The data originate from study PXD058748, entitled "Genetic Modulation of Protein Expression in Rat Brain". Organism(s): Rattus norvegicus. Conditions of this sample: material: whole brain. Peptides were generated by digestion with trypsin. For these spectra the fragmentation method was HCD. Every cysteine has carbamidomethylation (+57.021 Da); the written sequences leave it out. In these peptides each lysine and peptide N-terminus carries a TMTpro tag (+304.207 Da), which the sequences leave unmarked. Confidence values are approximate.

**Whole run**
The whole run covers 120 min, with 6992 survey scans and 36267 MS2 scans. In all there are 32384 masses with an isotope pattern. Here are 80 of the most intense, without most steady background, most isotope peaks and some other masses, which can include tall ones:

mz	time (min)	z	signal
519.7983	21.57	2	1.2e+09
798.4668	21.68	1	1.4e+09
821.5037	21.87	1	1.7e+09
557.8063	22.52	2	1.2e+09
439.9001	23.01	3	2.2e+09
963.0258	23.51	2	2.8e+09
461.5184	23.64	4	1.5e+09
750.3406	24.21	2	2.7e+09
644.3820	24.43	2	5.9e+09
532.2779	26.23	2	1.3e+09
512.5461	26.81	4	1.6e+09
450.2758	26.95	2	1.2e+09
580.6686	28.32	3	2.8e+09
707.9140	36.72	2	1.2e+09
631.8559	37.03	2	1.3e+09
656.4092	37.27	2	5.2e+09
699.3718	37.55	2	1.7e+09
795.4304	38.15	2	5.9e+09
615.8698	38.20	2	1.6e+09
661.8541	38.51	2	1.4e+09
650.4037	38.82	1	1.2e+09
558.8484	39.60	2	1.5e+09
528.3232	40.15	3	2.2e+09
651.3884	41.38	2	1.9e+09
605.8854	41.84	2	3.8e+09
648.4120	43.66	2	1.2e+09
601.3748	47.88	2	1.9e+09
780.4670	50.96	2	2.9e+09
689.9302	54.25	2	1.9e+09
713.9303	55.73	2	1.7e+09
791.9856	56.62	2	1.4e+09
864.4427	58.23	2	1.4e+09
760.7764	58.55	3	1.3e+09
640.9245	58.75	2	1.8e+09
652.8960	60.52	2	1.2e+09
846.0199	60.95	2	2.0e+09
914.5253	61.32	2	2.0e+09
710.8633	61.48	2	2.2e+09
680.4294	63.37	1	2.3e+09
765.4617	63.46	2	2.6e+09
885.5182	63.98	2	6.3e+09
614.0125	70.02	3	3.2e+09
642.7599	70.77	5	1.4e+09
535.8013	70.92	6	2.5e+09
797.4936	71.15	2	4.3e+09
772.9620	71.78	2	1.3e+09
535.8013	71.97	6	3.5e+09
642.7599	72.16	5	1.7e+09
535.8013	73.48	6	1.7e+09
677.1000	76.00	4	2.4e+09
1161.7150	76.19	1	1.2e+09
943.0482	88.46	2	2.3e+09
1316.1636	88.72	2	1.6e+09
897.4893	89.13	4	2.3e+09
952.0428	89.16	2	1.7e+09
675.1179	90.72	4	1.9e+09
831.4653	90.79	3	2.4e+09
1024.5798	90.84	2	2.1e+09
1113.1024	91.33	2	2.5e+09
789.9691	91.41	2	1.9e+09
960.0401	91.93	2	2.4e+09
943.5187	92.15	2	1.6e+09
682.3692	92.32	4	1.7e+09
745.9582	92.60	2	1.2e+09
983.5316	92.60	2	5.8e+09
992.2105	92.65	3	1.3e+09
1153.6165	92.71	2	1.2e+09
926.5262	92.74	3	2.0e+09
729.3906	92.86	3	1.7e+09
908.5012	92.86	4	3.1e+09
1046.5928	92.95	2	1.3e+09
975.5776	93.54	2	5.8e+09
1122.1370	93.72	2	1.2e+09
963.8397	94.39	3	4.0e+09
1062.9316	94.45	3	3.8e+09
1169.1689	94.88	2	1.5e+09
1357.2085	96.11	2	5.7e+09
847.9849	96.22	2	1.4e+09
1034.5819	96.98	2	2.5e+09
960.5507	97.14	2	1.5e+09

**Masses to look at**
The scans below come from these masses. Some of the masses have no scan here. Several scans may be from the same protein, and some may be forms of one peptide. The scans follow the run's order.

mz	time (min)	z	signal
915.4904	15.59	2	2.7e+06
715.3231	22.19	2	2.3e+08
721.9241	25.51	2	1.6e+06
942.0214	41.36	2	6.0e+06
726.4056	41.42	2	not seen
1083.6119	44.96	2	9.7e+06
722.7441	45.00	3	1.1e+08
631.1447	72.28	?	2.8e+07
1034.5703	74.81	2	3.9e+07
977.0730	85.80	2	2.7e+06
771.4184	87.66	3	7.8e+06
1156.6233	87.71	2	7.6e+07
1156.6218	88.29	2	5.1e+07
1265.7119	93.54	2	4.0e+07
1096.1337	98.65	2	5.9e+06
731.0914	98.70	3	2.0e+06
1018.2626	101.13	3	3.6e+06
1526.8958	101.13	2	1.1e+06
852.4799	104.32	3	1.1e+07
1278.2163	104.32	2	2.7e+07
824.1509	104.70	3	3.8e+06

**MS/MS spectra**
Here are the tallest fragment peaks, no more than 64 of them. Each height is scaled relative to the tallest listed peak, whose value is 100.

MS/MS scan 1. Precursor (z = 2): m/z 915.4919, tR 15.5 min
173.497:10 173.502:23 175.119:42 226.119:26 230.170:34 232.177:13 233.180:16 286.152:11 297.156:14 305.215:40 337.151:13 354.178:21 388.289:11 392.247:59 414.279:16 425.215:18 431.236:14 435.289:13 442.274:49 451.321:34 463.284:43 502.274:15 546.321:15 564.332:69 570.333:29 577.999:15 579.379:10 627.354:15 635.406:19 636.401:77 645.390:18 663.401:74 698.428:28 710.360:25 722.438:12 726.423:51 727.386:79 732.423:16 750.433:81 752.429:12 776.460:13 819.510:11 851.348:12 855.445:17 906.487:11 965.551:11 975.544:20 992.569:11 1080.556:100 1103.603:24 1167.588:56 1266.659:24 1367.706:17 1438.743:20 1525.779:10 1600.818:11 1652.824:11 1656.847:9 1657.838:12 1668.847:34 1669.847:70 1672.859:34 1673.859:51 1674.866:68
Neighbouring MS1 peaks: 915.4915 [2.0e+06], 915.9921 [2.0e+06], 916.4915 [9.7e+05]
Potential peptides:
- SATVSPQQPQAQQR [very strong, 99%]
Protein: Sorbin and SH3 domain containing 1 (Sorbs1, A0A8I6ABE1)
Annotated peaks:
173.497 10 none
173.502 23 none
175.119 42 y1
226.119 26 internal PQ
230.170 34 none
232.177 13 none
233.180 16 none
286.152 11 y2-NH3
297.156 14 internal PQA
305.215 40 whole tag
337.151 13 none
354.178 21 internal PQQ
388.289 11 none
392.247 59 b1
414.279 16 none
425.215 18 internal QPQA
431.236 14 y3
435.289 13 a2
442.274 49 none
451.321 34 none
463.284 43 b2
502.274 15 y4
546.321 15 b3-H2O
564.332 69 b3
570.333 29 none
577.999 15 none
579.379 10 none
627.354 15 none
635.406 19 a4
636.401 77 none
645.390 18 b4-H2O
663.401 74 b4
698.428 28 none
710.360 25 y6-NH3
722.438 12 a5
726.423 51 none
727.386 79 y6
732.423 16 b5-H2O
750.433 81 b5
752.429 12 none
776.460 13 none
819.510 11 none
851.348 12 none
855.445 17 y7
906.487 11 precursor-H2O++
965.551 11 none
975.544 20 b7
992.569 11 none
1080.556 100 y9
1103.603 24 b8
1167.588 56 y10
1266.659 24 y11
1367.706 17 y12
1438.743 20 y13
1525.779 10 none
1600.818 11 none
1652.824 11 none
1656.847 9 none
1657.838 12 none
1668.847 34 none
1669.847 70 none
1672.859 34 none
1673.859 51 none
1674.866 68 none

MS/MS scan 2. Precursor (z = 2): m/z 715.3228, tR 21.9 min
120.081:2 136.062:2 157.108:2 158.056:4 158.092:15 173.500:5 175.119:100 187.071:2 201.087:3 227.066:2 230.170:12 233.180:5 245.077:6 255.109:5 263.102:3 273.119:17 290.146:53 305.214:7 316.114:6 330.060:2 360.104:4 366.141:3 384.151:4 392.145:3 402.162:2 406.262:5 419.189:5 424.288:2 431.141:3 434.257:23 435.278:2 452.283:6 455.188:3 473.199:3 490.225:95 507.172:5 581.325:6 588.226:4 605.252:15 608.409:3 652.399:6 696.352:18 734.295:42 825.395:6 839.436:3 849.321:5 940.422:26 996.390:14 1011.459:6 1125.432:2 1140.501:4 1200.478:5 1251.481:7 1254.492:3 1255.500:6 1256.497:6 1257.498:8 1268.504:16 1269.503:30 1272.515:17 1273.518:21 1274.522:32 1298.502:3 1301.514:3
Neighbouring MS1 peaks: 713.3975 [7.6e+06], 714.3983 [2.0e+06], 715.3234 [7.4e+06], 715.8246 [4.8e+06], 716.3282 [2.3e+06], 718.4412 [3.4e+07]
Potential peptides:
- EFDEDAEDR [very strong, 99%]
Protein: Septin-9 (Sept9, B2GVB4)
Annotated peaks:
120.081 2 F immonium
136.062 2 none
157.108 2 y1-H2O
158.056 4 none
158.092 15 y1-NH3
173.500 5 none
175.119 100 y1
187.071 2 internal DA
201.087 3 internal AE
227.066 2 internal DE-H2O
230.170 12 none
233.180 5 none
245.077 6 internal DE
255.109 5 none
263.102 3 internal FD
273.119 17 y2-NH3
290.146 53 y2
305.214 7 whole tag
316.114 6 internal EDA
330.060 2 none
360.104 4 internal DED
366.141 3 none
384.151 4 none
392.145 3 internal FDE
402.162 2 y3-NH3
406.262 5 a1
419.189 5 y3
424.288 2 none
431.141 3 internal DEDA
434.257 23 b1
435.278 2 none
452.283 6 none
455.188 3 none
473.199 3 y4-NH3
490.225 95 y4
507.172 5 internal FDED
581.325 6 b2
588.226 4 y5-NH3
605.252 15 y5
608.409 3 none
652.399 6 none
696.352 18 b3
734.295 42 y6
825.395 6 b4
839.436 3 none
849.321 5 y7
940.422 26 b5
996.390 14 y8
1011.459 6 b6
1125.432 2 none
1140.501 4 b7
1200.478 5 none
1251.481 7 none
1254.492 3 none
1255.500 6 none
1256.497 6 none
1257.498 8 none
1268.504 16 none
1269.503 30 none
1272.515 17 none
1273.518 21 none
1274.522 32 none
1298.502 3 none
1301.514 3 none

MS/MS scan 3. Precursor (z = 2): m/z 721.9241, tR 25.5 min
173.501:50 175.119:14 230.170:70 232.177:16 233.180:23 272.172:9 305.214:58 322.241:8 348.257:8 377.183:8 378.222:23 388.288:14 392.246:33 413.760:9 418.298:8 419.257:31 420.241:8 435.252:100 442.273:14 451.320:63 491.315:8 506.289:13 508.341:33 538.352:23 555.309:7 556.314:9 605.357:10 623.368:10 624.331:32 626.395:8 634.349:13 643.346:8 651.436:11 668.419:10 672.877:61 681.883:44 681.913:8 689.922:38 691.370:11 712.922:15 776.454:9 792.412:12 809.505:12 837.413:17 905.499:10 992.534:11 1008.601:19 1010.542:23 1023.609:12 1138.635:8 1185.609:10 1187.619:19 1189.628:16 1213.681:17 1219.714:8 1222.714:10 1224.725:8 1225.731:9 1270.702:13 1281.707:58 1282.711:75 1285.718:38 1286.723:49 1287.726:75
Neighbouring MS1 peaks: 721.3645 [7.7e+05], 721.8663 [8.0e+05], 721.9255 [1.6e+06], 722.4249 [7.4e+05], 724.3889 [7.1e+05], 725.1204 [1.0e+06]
Potential peptides:
- NSQGTLSK [very strong, 99%]
Protein: mRNA cap guanine-N(7) methyltransferase (Rnmt, A0A8I6AG46)
Annotated peaks:
173.501 50 none
175.119 14 none
230.170 70 none
232.177 16 none
233.180 23 none
272.172 9 none
305.214 58 whole tag
322.241 8 none
348.257 8 none
377.183 8 none
378.222 23 none
388.288 14 none
392.246 33 none
413.760 9 none
418.298 8 none
419.257 31 b1
420.241 8 none
435.252 100 none
442.273 14 none
451.320 63 y1
491.315 8 none
506.289 13 b2
508.341 33 none
538.352 23 y2
555.309 7 none
556.314 9 none
605.357 10 none
623.368 10 none
624.331 32 none
626.395 8 none
634.349 13 b3
643.346 8 none
651.436 11 y3
668.419 10 none
672.877 61 none
681.883 44 none
681.913 8 none
689.922 38 none
691.370 11 b4
712.922 15 precursor-H2O++
776.454 9 none
792.412 12 b5
809.505 12 y5
837.413 17 none
905.499 10 b6
992.534 11 b7
1008.601 19 none
1010.542 23 none
1023.609 12 none
1138.635 8 none
1185.609 10 none
1187.619 19 none
1189.628 16 none
1213.681 17 none
1219.714 8 none
1222.714 10 none
1224.725 8 none
1225.731 9 none
1270.702 13 none
1281.707 58 none
1282.711 75 none
1285.718 38 none
1286.723 49 none
1287.726 75 none

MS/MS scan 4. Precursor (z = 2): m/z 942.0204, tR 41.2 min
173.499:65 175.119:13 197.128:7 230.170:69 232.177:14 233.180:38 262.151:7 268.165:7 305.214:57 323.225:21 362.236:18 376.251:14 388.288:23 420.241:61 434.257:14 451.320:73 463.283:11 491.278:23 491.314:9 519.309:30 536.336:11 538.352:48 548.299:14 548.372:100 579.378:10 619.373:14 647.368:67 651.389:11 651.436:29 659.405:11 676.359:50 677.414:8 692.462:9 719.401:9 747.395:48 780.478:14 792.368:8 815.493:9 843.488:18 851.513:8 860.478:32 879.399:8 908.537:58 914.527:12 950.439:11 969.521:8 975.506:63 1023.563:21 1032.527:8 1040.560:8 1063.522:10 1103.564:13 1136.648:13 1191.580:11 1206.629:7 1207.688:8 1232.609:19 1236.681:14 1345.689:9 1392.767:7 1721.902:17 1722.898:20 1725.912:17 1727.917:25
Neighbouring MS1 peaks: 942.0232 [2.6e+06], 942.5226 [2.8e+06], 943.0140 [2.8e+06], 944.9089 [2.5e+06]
Potential peptides:
- DVQPVAYEEPK [very strong, 99%]
Protein: Mothers against decapentaplegic homolog 5 (Smad5, Q9R1V3)
Annotated peaks:
173.499 65 none
175.119 13 none
197.128 7 none
230.170 69 none
232.177 14 none
233.180 38 none
262.151 7 none
268.165 7 internal PVA
305.214 57 whole tag
323.225 21 none
362.236 18 none
376.251 14 none
388.288 23 none
420.241 61 b1
434.257 14 none
451.320 73 y1
463.283 11 none
491.278 23 none
491.314 9 a2
519.309 30 b2
536.336 11 none
538.352 48 none
548.299 14 none
548.372 100 y2
579.378 10 none
619.373 14 a3
647.368 67 b3
651.389 11 none
651.436 29 none
659.405 11 y3-H2O
676.359 50 none
677.414 8 y3
692.462 9 none
719.401 9 none
747.395 48 none
780.478 14 none
792.368 8 none
815.493 9 a5
843.488 18 b5
851.513 8 none
860.478 32 none
879.399 8 none
908.537 58 none
914.527 12 b6
950.439 11 none
969.521 8 y5
975.506 63 none
1023.563 21 none
1032.527 8 none
1040.560 8 y6
1063.522 10 none
1103.564 13 none
1136.648 13 none
1191.580 11 none
1206.629 7 b8
1207.688 8 none
1232.609 19 none
1236.681 14 y8
1345.689 9 none
1392.767 7 none
1721.902 17 none
1722.898 20 none
1725.912 17 none
1727.917 25 none

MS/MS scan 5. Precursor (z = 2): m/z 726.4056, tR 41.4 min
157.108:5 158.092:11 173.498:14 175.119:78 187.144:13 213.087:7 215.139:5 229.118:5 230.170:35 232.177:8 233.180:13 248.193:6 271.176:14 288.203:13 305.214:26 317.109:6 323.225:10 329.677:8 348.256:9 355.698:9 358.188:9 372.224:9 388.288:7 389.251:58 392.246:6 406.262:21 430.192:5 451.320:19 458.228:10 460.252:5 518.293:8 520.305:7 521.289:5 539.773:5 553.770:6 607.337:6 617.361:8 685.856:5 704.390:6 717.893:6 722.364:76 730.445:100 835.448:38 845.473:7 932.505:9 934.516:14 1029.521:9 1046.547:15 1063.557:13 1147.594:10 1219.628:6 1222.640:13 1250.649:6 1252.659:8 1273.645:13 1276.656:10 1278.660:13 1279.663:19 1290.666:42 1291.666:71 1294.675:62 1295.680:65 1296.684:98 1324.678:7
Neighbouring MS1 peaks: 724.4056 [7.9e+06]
Potential peptides:
- TNSDIVETLR [very strong, 99%]
Protein: Myocyte-specific enhancer factor 2C (Mef2c, A0A096MJY4)
Annotated peaks:
157.108 5 y1-H2O
158.092 11 y1-NH3
173.498 14 none
175.119 78 y1
187.144 13 internal TL-CO
213.087 7 none
215.139 5 internal TL
229.118 5 internal DI
230.170 35 none
232.177 8 none
233.180 13 none
248.193 6 none
271.176 14 y2-NH3
288.203 13 y2
305.214 26 whole tag
317.109 6 internal NSD
323.225 10 none
329.677 8 none
348.256 9 none
355.698 9 none
358.188 9 none
372.224 9 y3-NH3
388.288 7 none
389.251 58 y3
392.246 6 none
406.262 21 b1
430.192 5 internal NSDI
451.320 19 none
458.228 10 none
460.252 5 none
518.293 8 y4
520.305 7 b2
521.289 5 none
539.773 5 none
553.770 6 none
607.337 6 b3
617.361 8 y5
685.856 5 none
704.390 6 none
717.893 6 precursor-NH3++
722.364 76 b4
730.445 100 y6
835.448 38 b5
845.473 7 y7
932.505 9 y8
934.516 14 b6
1029.521 9 y9-NH3
1046.547 15 y9
1063.557 13 b7
1147.594 10 none
1219.628 6 none
1222.640 13 none
1250.649 6 none
1252.659 8 none
1273.645 13 none
1276.656 10 none
1278.660 13 none
1279.663 19 none
1290.666 42 none
1291.666 71 none
1294.675 62 none
1295.680 65 none
1296.684 98 none
1324.678 7 none

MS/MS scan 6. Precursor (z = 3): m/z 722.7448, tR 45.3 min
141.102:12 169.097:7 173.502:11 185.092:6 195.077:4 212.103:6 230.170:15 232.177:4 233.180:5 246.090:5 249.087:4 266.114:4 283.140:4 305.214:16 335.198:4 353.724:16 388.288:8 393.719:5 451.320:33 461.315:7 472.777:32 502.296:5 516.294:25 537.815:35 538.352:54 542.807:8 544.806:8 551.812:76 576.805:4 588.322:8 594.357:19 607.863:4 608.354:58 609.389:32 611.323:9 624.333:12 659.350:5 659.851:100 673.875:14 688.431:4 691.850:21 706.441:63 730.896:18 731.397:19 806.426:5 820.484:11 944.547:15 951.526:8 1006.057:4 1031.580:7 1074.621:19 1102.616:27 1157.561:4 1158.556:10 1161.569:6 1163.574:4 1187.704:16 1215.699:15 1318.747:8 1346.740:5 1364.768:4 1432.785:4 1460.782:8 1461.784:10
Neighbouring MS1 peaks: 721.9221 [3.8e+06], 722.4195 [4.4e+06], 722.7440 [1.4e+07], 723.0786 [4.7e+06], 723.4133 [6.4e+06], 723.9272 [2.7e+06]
Potential peptides:
- RPISADSAIMNPASK [very strong, 99%]
Protein: Clathrin heavy chain 1 (Cltc, P11442)
Annotated peaks:
141.102 12 internal PA-CO
169.097 7 internal PA
173.502 11 none
185.092 6 none
195.077 4 none
212.103 6 internal NP
230.170 15 none
232.177 4 none
233.180 5 none
246.090 5 internal MN
249.087 4 none
266.114 4 none
283.140 4 internal NPA
305.214 16 whole tag
335.198 4 none
353.724 16 y4++
388.288 8 none
393.719 5 none
451.320 33 y1
461.315 7 b1
472.777 32 b6++
502.296 5 none
516.294 25 b7++
537.815 35 none
538.352 54 y2
542.807 8 b8-H2O++
544.806 8 none
551.812 76 b8++
576.805 4 none
588.322 8 none
594.357 19 none
607.863 4 none
608.354 58 b9++
609.389 32 y3
611.323 9 none
624.333 12 none
659.350 5 none
659.851 100 none
673.875 14 b10++
688.431 4 y4-H2O
691.850 21 none
706.441 63 y4
730.896 18 b11++
731.397 19 b11++ 13C
806.426 5 b13-NH3++
820.484 11 y5
944.547 15 b6
951.526 8 y6
1006.057 4 none
1031.580 7 b7
1074.621 19 a8
1102.616 27 b8
1157.561 4 none
1158.556 10 none
1161.569 6 none
1163.574 4 none
1187.704 16 a9
1215.699 15 b9
1318.747 8 a10
1346.740 5 b10
1364.768 4 none
1432.785 4 a11
1460.782 8 b11
1461.784 10 b11 13C

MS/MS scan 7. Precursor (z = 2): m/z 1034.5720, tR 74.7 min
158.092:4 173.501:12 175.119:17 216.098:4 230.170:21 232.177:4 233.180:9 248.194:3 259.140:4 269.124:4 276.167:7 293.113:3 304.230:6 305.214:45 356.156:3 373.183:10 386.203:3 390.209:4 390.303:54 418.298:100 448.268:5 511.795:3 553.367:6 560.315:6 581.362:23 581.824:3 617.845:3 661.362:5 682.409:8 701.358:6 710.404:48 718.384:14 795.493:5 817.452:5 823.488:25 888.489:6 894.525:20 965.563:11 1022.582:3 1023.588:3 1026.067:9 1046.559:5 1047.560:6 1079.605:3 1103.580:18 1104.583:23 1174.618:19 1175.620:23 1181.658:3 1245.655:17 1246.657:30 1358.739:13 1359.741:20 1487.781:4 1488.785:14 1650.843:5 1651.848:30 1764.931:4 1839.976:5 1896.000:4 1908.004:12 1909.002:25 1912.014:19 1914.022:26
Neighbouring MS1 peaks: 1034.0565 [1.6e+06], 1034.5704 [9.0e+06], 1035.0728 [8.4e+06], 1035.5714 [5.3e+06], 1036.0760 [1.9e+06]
Potential peptides:
- IYELAAGGTAVGTGLNTR [very strong, 99%]
Protein: Fumarate hydratase, mitochondrial (Fh, P14408)
Annotated peaks:
158.092 4 y1-NH3
173.501 12 none
175.119 17 y1
216.098 4 internal NT
230.170 21 none
232.177 4 none
233.180 9 none
248.194 3 none
259.140 4 y2-NH3
269.124 4 none
276.167 7 y2
293.113 3 internal YE
304.230 6 none
305.214 45 whole tag
356.156 3 none
373.183 10 y3-NH3
386.203 3 internal TGLN
390.209 4 y3
390.303 54 a1
418.298 100 b1
448.268 5 none
511.795 3 none
553.367 6 a2
560.315 6 y5
581.362 23 b2
581.824 3 none
617.845 3 none
661.362 5 y6
682.409 8 a3
701.358 6 y7-NH3
710.404 48 b3
718.384 14 y7
795.493 5 a4
817.452 5 y8
823.488 25 b4
888.489 6 y9
894.525 20 b5
965.563 11 b6
1022.582 3 b7
1023.588 3 b7 13C
1026.067 9 precursor-NH3++
1046.559 5 y11
1047.560 6 y11 13C
1079.605 3 b8
1103.580 18 y12
1104.583 23 y12 13C
1174.618 19 y13
1175.620 23 y13 13C
1181.658 3 none
1245.655 17 y14
1246.657 30 none
1358.739 13 y15
1359.741 20 y15 13C
1487.781 4 y16
1488.785 14 none
1650.843 5 y17
1651.848 30 none
1764.931 4 none
1839.976 5 none
1896.000 4 none
1908.004 12 none
1909.002 25 none
1912.014 19 none
1914.022 26 none

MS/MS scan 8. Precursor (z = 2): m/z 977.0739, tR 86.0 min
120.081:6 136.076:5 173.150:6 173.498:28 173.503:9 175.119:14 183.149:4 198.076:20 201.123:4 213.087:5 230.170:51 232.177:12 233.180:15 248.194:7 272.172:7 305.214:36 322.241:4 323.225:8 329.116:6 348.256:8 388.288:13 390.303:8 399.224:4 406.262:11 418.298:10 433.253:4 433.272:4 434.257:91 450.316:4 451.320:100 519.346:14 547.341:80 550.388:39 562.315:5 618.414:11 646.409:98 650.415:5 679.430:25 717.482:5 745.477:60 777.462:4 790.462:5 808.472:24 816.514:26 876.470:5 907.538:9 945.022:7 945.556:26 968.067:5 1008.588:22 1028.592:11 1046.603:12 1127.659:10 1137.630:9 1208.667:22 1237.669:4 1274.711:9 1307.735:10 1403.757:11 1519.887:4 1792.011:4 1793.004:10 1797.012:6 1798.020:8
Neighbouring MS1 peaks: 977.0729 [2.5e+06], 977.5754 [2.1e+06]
Potential peptides:
- ELVVAETVEEVK [very strong, 99%]
Protein: Large ribosomal subunit protein mL50 (ENSRNOG00000068816, A0A8I6AF38)
Annotated peaks:
120.081 6 none
136.076 5 none
173.150 6 none
173.498 28 none
173.503 9 none
175.119 14 none
183.149 4 none
198.076 20 none
201.123 4 internal TV
213.087 5 none
230.170 51 none
232.177 12 none
233.180 15 none
248.194 7 none
272.172 7 none
305.214 36 whole tag
322.241 4 none
323.225 8 none
329.116 6 none
348.256 8 none
388.288 13 none
390.303 8 none
399.224 4 internal VVAE
406.262 11 a1
418.298 10 none
433.253 4 none
433.272 4 none
434.257 91 b1
450.316 4 none
451.320 100 y1
519.346 14 a2
547.341 80 b2
550.388 39 y2
562.315 5 none
618.414 11 a3
646.409 98 b3
650.415 5 none
679.430 25 y3
717.482 5 a4
745.477 60 b4
777.462 4 none
790.462 5 y4-H2O
808.472 24 y4
816.514 26 b5
876.470 5 none
907.538 9 y5
945.022 7 none
945.556 26 b6
968.067 5 precursor-H2O++
1008.588 22 y6
1028.592 11 b7-H2O
1046.603 12 b7
1127.659 10 b8-H2O
1137.630 9 y7
1208.667 22 y8
1237.669 4 none
1274.711 9 b9
1307.735 10 y9
1403.757 11 b10
1519.887 4 y11
1792.011 4 none
1793.004 10 none
1797.012 6 none
1798.020 8 none

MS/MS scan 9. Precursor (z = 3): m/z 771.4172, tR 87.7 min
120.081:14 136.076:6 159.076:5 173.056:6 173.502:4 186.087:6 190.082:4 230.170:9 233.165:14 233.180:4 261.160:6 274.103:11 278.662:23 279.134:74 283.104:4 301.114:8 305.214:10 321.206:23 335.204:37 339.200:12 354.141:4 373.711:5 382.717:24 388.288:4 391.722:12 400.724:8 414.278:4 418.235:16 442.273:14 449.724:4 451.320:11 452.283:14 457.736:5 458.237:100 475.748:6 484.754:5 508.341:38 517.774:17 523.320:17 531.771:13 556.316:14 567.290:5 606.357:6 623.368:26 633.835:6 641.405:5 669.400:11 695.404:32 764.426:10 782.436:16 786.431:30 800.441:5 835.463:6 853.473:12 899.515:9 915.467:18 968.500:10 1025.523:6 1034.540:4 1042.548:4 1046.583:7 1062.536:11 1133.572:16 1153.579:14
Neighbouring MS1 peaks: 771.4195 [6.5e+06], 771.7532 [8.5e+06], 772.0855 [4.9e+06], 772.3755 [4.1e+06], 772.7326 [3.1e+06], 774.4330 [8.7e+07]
Potential peptides:
- FATASADGQIFIYDGK [very strong, 99%]
Protein: WD repeat-containing protein 1 (Wdr1, Q5RKI0)
Annotated peaks:
120.081 14 F immonium
136.076 6 Y immonium
159.076 5 none
173.056 6 none
173.502 4 none
186.087 6 none
190.082 4 none
230.170 9 none
233.165 14 none
233.180 4 none
261.160 6 none
274.103 11 internal SAD
278.662 23 none
279.134 74 none
283.104 4 none
301.114 8 internal DGQ
305.214 10 whole tag
321.206 23 none
335.204 37 none
339.200 12 none
354.141 4 none
373.711 5 none
382.717 24 none
388.288 4 none
391.722 12 none
400.724 8 none
414.278 4 none
418.235 16 none
442.273 14 none
449.724 4 none
451.320 11 y1
452.283 14 b1
457.736 5 none
458.237 100 none
475.748 6 none
484.754 5 none
508.341 38 y2
517.774 17 none
523.320 17 b2
531.771 13 none
556.316 14 none
567.290 5 none
606.357 6 b3-H2O
623.368 26 y3
633.835 6 none
641.405 5 none
669.400 11 none
695.404 32 b4
764.426 10 b5-H2O
782.436 16 b5
786.431 30 y4
800.441 5 none
835.463 6 b6-H2O
853.473 12 b6
899.515 9 y5
915.467 18 none
968.500 10 b7
1025.523 6 b8
1034.540 4 none
1042.548 4 none
1046.583 7 y6
1062.536 11 none
1133.572 16 none
1153.579 14 b9

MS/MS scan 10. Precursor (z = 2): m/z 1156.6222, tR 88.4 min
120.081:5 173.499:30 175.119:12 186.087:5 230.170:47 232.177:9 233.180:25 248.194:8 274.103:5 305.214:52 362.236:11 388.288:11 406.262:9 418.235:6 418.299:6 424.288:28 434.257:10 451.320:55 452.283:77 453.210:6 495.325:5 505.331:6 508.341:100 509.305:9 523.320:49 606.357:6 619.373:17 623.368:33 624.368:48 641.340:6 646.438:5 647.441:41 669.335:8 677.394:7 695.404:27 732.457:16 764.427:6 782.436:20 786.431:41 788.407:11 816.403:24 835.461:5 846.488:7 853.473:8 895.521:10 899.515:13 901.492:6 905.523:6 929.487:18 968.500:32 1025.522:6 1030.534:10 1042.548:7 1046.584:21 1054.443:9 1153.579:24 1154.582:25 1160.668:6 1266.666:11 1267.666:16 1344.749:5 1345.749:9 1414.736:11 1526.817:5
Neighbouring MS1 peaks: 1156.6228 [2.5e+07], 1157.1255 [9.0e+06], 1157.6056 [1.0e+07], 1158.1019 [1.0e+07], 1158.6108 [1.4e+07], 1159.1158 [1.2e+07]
Same neutral mass as scan 9, in a different charge state. Shared peaks include that scan's b8, b9, y1, y2, y3, y4, y5 and y6.
Potential peptides:
- FATASADGQIFIYDGK [very strong, 99%]
Protein: WD repeat-containing protein 1 (Wdr1, Q5RKI0)
Annotated peaks:
120.081 5 F immonium
173.499 30 none
175.119 12 none
186.087 5 internal GQ
230.170 47 none
232.177 9 none
233.180 25 none
248.194 8 none
274.103 5 internal SAD
305.214 52 whole tag
362.236 11 none
388.288 11 none
406.262 9 none
418.235 6 none
418.299 6 none
424.288 28 a1
434.257 10 none
451.320 55 y1
452.283 77 b1
453.210 6 none
495.325 5 a2
505.331 6 none
508.341 100 y2
509.305 9 none
523.320 49 b2
606.357 6 b3-H2O
619.373 17 none
623.368 33 y3
624.368 48 b3
641.340 6 none
646.438 5 none
647.441 41 none
669.335 8 none
677.394 7 b4-H2O
695.404 27 b4
732.457 16 none
764.427 6 b5-H2O
782.436 20 b5
786.431 41 y4
788.407 11 none
816.403 24 none
835.461 5 b6-H2O
846.488 7 none
853.473 8 b6
895.521 10 none
899.515 13 y5
901.492 6 none
905.523 6 none
929.487 18 none
968.500 32 b7
1025.522 6 b8
1030.534 10 none
1042.548 7 none
1046.584 21 y6
1054.443 9 none
1153.579 24 b9
1154.582 25 b9 13C
1160.668 6 none
1266.666 11 b10
1267.666 16 b10 13C
1344.749 5 y9
1345.749 9 none
1414.736 11 none
1526.817 5 b12
Looks chimeric with: GFCFITYTDEEPVK, charge 2, m/z 1157.60; its peaks: b2 = 509.305, y3 = 647.441, b3 = 669.335, b4 = 816.403, y5 = 905.523, b5 = 929.487, b6 = 1030.534

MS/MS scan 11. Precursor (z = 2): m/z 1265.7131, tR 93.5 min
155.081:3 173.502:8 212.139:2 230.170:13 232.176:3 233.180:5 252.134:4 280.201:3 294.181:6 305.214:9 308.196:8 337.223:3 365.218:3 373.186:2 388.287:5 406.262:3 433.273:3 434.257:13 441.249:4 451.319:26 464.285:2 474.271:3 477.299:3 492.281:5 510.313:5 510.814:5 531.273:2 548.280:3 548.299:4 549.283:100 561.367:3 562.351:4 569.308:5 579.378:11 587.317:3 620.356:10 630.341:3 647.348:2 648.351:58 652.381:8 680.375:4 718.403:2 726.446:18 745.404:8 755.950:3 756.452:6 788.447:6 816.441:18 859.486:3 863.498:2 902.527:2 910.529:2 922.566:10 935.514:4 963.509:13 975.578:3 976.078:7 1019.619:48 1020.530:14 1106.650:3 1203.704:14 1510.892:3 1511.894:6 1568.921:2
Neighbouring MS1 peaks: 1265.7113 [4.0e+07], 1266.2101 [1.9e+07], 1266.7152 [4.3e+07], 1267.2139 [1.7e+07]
Potential peptides:
- EDVPAFGPPLPSPPVFQK [very strong, 99%]
Protein: RAP1 GTPase activating protein 2 (Rap1gap2, A0A8I6AMZ1)
Annotated peaks:
155.081 3 internal GP
173.502 8 none
212.139 2 none
230.170 13 none
232.176 3 none
233.180 5 none
252.134 4 internal GPP
280.201 3 none
294.181 6 internal PPV
305.214 9 whole tag
308.196 8 internal PPL
337.223 3 none
365.218 3 internal GPPL
373.186 2 internal PAFG
388.287 5 none
406.262 3 a1
433.273 3 none
434.257 13 b1
441.249 4 internal PPVF
451.319 26 y1
464.285 2 none
474.271 3 none
477.299 3 none
492.281 5 internal PPLPS
510.313 5 none
510.814 5 none
531.273 2 b2-H2O
548.280 3 none
548.299 4 none
549.283 100 b2
561.367 3 y2-H2O
562.351 4 y2-NH3
569.308 5 internal PPVFQ
579.378 11 y2
587.317 3 none
620.356 10 a3
630.341 3 b3-H2O
647.348 2 none
648.351 58 b3
652.381 8 none
680.375 4 none
718.403 2 none
726.446 18 y3
745.404 8 b4
755.950 3 y11++
756.452 6 y11++ 13C
788.447 6 a5
816.441 18 b5
859.486 3 none
863.498 2 none
902.527 2 none
910.529 2 none
922.566 10 y5
935.514 4 a6
963.509 13 b6
975.578 3 none
976.078 7 none
1019.619 48 y6
1020.530 14 b7
1106.650 3 y7
1203.704 14 y8
1510.892 3 y11
1511.894 6 none
1568.921 2 none

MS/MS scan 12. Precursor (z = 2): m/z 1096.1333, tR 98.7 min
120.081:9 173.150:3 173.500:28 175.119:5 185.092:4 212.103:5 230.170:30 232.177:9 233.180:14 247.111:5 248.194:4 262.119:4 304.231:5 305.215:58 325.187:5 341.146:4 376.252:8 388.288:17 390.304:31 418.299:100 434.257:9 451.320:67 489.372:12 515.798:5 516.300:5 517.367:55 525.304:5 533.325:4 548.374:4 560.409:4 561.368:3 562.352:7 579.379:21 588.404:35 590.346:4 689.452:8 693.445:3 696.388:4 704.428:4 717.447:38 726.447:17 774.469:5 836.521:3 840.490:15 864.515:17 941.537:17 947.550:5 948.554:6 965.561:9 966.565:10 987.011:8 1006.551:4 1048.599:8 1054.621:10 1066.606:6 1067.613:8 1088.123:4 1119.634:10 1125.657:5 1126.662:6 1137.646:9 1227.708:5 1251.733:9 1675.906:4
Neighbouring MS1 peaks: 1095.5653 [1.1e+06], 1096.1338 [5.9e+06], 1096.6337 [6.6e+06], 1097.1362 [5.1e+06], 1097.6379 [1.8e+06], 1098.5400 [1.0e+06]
Potential peptides:
- LVAEFTTALTNFQK [very strong, 99%]
Protein: Syntaxin-7 (Stx7, O70257)
Annotated peaks:
120.081 9 F immonium
173.150 3 none
173.500 28 none
175.119 5 none
185.092 4 none
212.103 5 none
230.170 30 none
232.177 9 none
233.180 14 none
247.111 5 none
248.194 4 none
262.119 4 internal NF
304.231 5 none
305.215 58 whole tag
325.187 5 none
341.146 4 none
376.252 8 none
388.288 17 none
390.304 31 a1
418.299 100 b1
434.257 9 none
451.320 67 y1
489.372 12 a2
515.798 5 none
516.300 5 none
517.367 55 b2
525.304 5 none
533.325 4 none
548.374 4 none
560.409 4 a3
561.368 3 y2-H2O
562.352 7 y2-NH3
579.379 21 y2
588.404 35 b3
590.346 4 none
689.452 8 a4
693.445 3 none
696.388 4 none
704.428 4 none
717.447 38 b4
726.447 17 y3
774.469 5 none
836.521 3 a5
840.490 15 y4
864.515 17 b5
941.537 17 y5
947.550 5 b6-H2O
948.554 6 b6-H2O 13C
965.561 9 b6
966.565 10 b6 13C
987.011 8 none
1006.551 4 none
1048.599 8 b7-H2O
1054.621 10 y6
1066.606 6 b7
1067.613 8 b7 13C
1088.123 4 none
1119.634 10 b8-H2O
1125.657 5 y7
1126.662 6 y7 13C
1137.646 9 b8
1227.708 5 none
1251.733 9 none
1675.906 4 none

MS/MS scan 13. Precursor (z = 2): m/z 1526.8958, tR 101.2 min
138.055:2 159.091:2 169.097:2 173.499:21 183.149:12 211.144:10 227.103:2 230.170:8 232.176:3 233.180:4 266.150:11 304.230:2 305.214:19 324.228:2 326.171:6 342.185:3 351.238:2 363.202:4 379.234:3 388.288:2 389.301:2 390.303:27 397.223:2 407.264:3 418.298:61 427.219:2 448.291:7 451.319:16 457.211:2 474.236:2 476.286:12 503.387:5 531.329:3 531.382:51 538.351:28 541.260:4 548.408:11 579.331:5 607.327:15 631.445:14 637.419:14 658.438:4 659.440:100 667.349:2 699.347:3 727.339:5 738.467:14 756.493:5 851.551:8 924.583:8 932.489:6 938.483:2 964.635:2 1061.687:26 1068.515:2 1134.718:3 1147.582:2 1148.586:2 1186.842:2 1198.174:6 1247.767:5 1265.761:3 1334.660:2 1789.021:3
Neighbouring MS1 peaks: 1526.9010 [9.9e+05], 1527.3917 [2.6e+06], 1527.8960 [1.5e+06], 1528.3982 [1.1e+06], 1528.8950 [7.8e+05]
Potential peptides:
- LLQPPAPIMPLDTNWPLLTVSK [very strong, 99%]
Protein: Coatomer subunit alpha (Copa, G3V6T1)
Annotated peaks:
138.055 2 none
159.091 2 W immonium
169.097 2 internal PA
173.499 21 none
183.149 12 internal PI-CO
211.144 10 internal PI
227.103 2 none
230.170 8 none
232.176 3 none
233.180 4 none
266.150 11 internal PPA
304.230 2 none
305.214 19 whole tag
324.228 2 internal PLL
326.171 6 internal PLD
342.185 3 internal PIM
351.238 2 none
363.202 4 internal PPAP
379.234 3 internal PAPI
388.288 2 none
389.301 2 none
390.303 27 a1
397.223 2 internal WPL
407.264 3 none
418.298 61 b1
427.219 2 internal PLDT
448.291 7 none
451.319 16 y1
457.211 2 internal MPLD
474.236 2 none
476.286 12 internal PPAPI
503.387 5 a2
531.329 3 none
531.382 51 b2
538.351 28 y2
541.260 4 internal PLDTN
548.408 11 none
579.331 5 none
607.327 15 internal PPAPIM
631.445 14 a3
637.419 14 y3
658.438 4 none
659.440 100 b3
667.349 2 internal PIMPLD
699.347 3 none
727.339 5 internal PLDTNW
738.467 14 y4
756.493 5 b4
851.551 8 y5
924.583 8 b6
932.489 6 none
938.483 2 none
964.635 2 y6
1061.687 26 y7
1068.515 2 none
1134.718 3 b8
1147.582 2 none
1148.586 2 none
1186.842 2 none
1198.174 6 none
1247.767 5 y8
1265.761 3 b9
1334.660 2 none
1789.021 3 none

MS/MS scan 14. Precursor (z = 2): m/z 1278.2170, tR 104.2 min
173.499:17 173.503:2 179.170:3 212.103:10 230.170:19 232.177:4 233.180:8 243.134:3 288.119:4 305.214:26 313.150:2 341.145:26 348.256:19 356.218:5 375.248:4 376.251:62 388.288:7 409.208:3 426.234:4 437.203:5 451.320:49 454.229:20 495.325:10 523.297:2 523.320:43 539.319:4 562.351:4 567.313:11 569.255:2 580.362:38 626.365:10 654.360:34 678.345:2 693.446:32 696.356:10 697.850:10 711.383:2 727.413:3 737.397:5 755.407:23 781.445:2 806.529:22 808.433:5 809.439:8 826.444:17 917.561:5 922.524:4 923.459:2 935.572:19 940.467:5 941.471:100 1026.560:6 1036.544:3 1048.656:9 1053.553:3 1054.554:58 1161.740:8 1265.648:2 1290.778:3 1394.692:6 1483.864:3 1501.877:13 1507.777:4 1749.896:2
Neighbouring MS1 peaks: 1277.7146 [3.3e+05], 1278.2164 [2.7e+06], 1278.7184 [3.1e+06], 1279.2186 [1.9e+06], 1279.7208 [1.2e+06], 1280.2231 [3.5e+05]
Potential peptides:
- AFMTADLPNELIELLEK [very strong, 99%]
Protein: Clathrin heavy chain 1 (Cltc, P11442)
Annotated peaks:
173.499 17 none
173.503 2 none
179.170 3 none
212.103 10 internal PN
230.170 19 none
232.177 4 none
233.180 8 none
243.134 3 internal EL
288.119 4 internal TAD
305.214 26 whole tag
313.150 2 none
341.145 26 internal PNE
348.256 19 a1
356.218 5 internal ELI
375.248 4 none
376.251 62 b1
388.288 7 none
409.208 3 none
426.234 4 none
437.203 5 none
451.320 49 y1
454.229 20 internal LPNE
495.325 10 a2
523.297 2 none
523.320 43 b2
539.319 4 none
562.351 4 y2-H2O
567.313 11 internal PNELI
569.255 2 none
580.362 38 y2
626.365 10 a3
654.360 34 b3
678.345 2 none
693.446 32 y3
696.356 10 internal PNELIE
697.850 10 none
711.383 2 none
727.413 3 a4
737.397 5 b4-H2O
755.407 23 b4
781.445 2 none
806.529 22 y4
808.433 5 b5-H2O
809.439 8 none
826.444 17 b5
917.561 5 y5-H2O
922.524 4 none
923.459 2 b6-H2O
935.572 19 y5
940.467 5 none
941.471 100 b6
1026.560 6 a7
1036.544 3 b7-H2O
1048.656 9 y6
1053.553 3 none
1054.554 58 b7
1161.740 8 y7
1265.648 2 b9
1290.778 3 y8
1394.692 6 b10
1483.864 3 y10-H2O
1501.877 13 y10
1507.777 4 b11
1749.896 2 b13

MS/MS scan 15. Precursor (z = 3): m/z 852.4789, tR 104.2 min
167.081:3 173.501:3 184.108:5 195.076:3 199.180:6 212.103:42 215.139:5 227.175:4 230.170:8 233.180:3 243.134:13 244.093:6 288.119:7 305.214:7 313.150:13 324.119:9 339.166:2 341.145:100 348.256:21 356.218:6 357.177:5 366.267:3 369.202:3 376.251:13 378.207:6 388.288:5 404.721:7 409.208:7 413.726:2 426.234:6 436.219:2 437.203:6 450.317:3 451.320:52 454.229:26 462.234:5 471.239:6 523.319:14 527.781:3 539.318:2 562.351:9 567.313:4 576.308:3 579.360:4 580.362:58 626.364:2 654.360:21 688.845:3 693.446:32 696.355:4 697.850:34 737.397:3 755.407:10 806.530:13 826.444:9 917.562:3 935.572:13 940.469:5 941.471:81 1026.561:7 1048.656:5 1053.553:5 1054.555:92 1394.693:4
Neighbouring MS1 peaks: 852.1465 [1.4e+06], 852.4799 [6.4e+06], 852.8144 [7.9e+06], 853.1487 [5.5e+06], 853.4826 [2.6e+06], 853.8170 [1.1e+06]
The same neutral mass as scan 14, in a different charge state and at about the same time. Recurring here: that scan's b7, b10, y1, y2, y3, y4, y5 and y6.
Potential peptides:
- AFMTADLPNELIELLEK [very strong, 99%]
Protein: Clathrin heavy chain 1 (Cltc, P11442)
Annotated peaks:
167.081 3 none
173.501 3 none
184.108 5 internal PN-CO
195.076 3 none
199.180 6 internal LI-CO
212.103 42 internal PN
215.139 5 internal EL-CO
227.175 4 internal LI
230.170 8 none
233.180 3 none
243.134 13 internal EL
244.093 6 internal NE
288.119 7 internal TAD
305.214 7 whole tag
313.150 13 none
324.119 9 none
339.166 2 internal NEL-H2O
341.145 100 internal PNE
348.256 21 a1
356.218 6 internal ELI
357.177 5 internal NEL
366.267 3 none
369.202 3 none
376.251 13 b1
378.207 6 none
388.288 5 none
404.721 7 none
409.208 7 none
413.726 2 none
426.234 6 none
436.219 2 none
437.203 6 none
450.317 3 none
451.320 52 y1
454.229 26 internal LPNE
462.234 5 none
471.239 6 none
523.319 14 b2
527.781 3 none
539.318 2 none
562.351 9 y2-H2O
567.313 4 internal PNELI
576.308 3 none
579.360 4 none
580.362 58 y2
626.364 2 a3
654.360 21 b3
688.845 3 none
693.446 32 y3
696.355 4 internal PNELIE
697.850 34 none
737.397 3 b4-H2O
755.407 10 b4
806.530 13 y4
826.444 9 b5
917.562 3 y5-H2O
935.572 13 y5
940.469 5 none
941.471 81 b6
1026.561 7 a7
1048.656 5 y6
1053.553 5 none
1054.555 92 b7
1394.693 4 b10

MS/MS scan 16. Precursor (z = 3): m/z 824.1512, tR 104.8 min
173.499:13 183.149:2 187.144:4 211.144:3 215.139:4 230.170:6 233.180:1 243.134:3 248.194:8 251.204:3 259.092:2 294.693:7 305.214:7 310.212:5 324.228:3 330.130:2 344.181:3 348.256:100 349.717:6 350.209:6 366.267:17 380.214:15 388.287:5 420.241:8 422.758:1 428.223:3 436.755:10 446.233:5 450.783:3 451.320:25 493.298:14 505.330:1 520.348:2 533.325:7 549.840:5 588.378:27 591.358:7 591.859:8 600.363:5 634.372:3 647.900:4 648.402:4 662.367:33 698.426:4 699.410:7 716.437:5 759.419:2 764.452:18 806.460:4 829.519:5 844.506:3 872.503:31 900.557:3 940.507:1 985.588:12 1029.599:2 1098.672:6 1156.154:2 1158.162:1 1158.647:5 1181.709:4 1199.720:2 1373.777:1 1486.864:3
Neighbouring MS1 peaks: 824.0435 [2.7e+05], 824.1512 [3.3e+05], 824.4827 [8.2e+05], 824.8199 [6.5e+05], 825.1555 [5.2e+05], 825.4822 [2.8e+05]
Potential peptides:
- DLEPLILTIEEAIQHK [very strong, 99%]
Protein: Aldehyde oxidase 1 (Aox1, Q9Z0U5)
Annotated peaks:
173.499 13 none
183.149 2 none
187.144 4 none
211.144 3 none
215.139 4 none
230.170 6 none
233.180 1 none
243.134 3 none
248.194 8 none
251.204 3 none
259.092 2 none
294.693 7 y2++
305.214 7 whole tag
310.212 5 none
324.228 3 internal PLI
330.130 2 internal EEA
344.181 3 internal TIE
348.256 100 none
349.717 6 none
350.209 6 y3-NH3++
366.267 17 none
380.214 15 none
388.287 5 none
420.241 8 b1
422.758 1 none
428.223 3 none
436.755 10 none
446.233 5 none
450.783 3 y5++
451.320 25 y1
493.298 14 none
505.330 1 a2
520.348 2 none
533.325 7 b2
549.840 5 none
588.378 27 y2
591.358 7 none
591.859 8 none
600.363 5 none
634.372 3 a3
647.900 4 none
648.402 4 none
662.367 33 b3
698.426 4 y3-H2O
699.410 7 y3-NH3
716.437 5 y3
759.419 2 b4
764.452 18 none
806.460 4 none
829.519 5 y4
844.506 3 a5
872.503 31 b5
900.557 3 y5
940.507 1 none
985.588 12 b6
1029.599 2 y6
1098.672 6 b7
1156.154 2 none
1158.162 1 none
1158.647 5 y7
1181.709 4 b8-H2O
1199.720 2 b8
1373.777 1 none
1486.864 3 none

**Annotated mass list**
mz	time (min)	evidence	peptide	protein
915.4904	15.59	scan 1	SATVSPQQPQAQQR	Sorbs1
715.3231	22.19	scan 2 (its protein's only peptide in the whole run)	EFDEDAEDR	Sept9 (rests on one peptide)
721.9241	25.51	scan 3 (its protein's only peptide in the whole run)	NSQGTLSK	Rnmt (rests on one peptide)
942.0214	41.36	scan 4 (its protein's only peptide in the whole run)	DVQPVAYEEPK	Smad5 (rests on one peptide)
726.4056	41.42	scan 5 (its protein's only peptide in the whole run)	TNSDIVETLR	Mef2c (rests on one peptide)
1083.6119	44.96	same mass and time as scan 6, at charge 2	RPISADSAIMNPASK	Cltc
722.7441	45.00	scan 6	RPISADSAIMNPASK	Cltc
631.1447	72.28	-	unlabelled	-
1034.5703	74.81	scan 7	IYELAAGGTAVGTGLNTR	Fh
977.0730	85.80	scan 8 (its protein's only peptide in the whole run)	ELVVAETVEEVK	Large ribosomal subunit protein mL50 (A0A8I6AF38) (rests on one peptide)
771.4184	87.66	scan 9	FATASADGQIFIYDGK	Wdr1
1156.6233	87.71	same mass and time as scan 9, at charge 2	FATASADGQIFIYDGK	Wdr1
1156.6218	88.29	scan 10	FATASADGQIFIYDGK	Wdr1
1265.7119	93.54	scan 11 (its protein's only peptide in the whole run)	EDVPAFGPPLPSPPVFQK	Rap1gap2 (rests on one peptide)
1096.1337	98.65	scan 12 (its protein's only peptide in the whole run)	LVAEFTTALTNFQK	Stx7 (rests on one peptide)
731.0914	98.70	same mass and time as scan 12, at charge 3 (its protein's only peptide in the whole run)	LVAEFTTALTNFQK	Stx7 (rests on one peptide)
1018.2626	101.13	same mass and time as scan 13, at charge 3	LLQPPAPIMPLDTNWPLLTVSK	Copa
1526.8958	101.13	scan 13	LLQPPAPIMPLDTNWPLLTVSK	Copa
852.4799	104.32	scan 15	AFMTADLPNELIELLEK	Cltc
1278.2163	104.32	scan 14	AFMTADLPNELIELLEK	Cltc
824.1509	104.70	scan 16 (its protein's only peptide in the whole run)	DLEPLILTIEEAIQHK	Aox1 (rests on one peptide)

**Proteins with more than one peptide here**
- Scans 6, 14 and 15: 2 peptides of Clathrin heavy chain 1 (Cltc, P11442). These scans cover residues 64-78 and 994-1010 of its 1675 residues.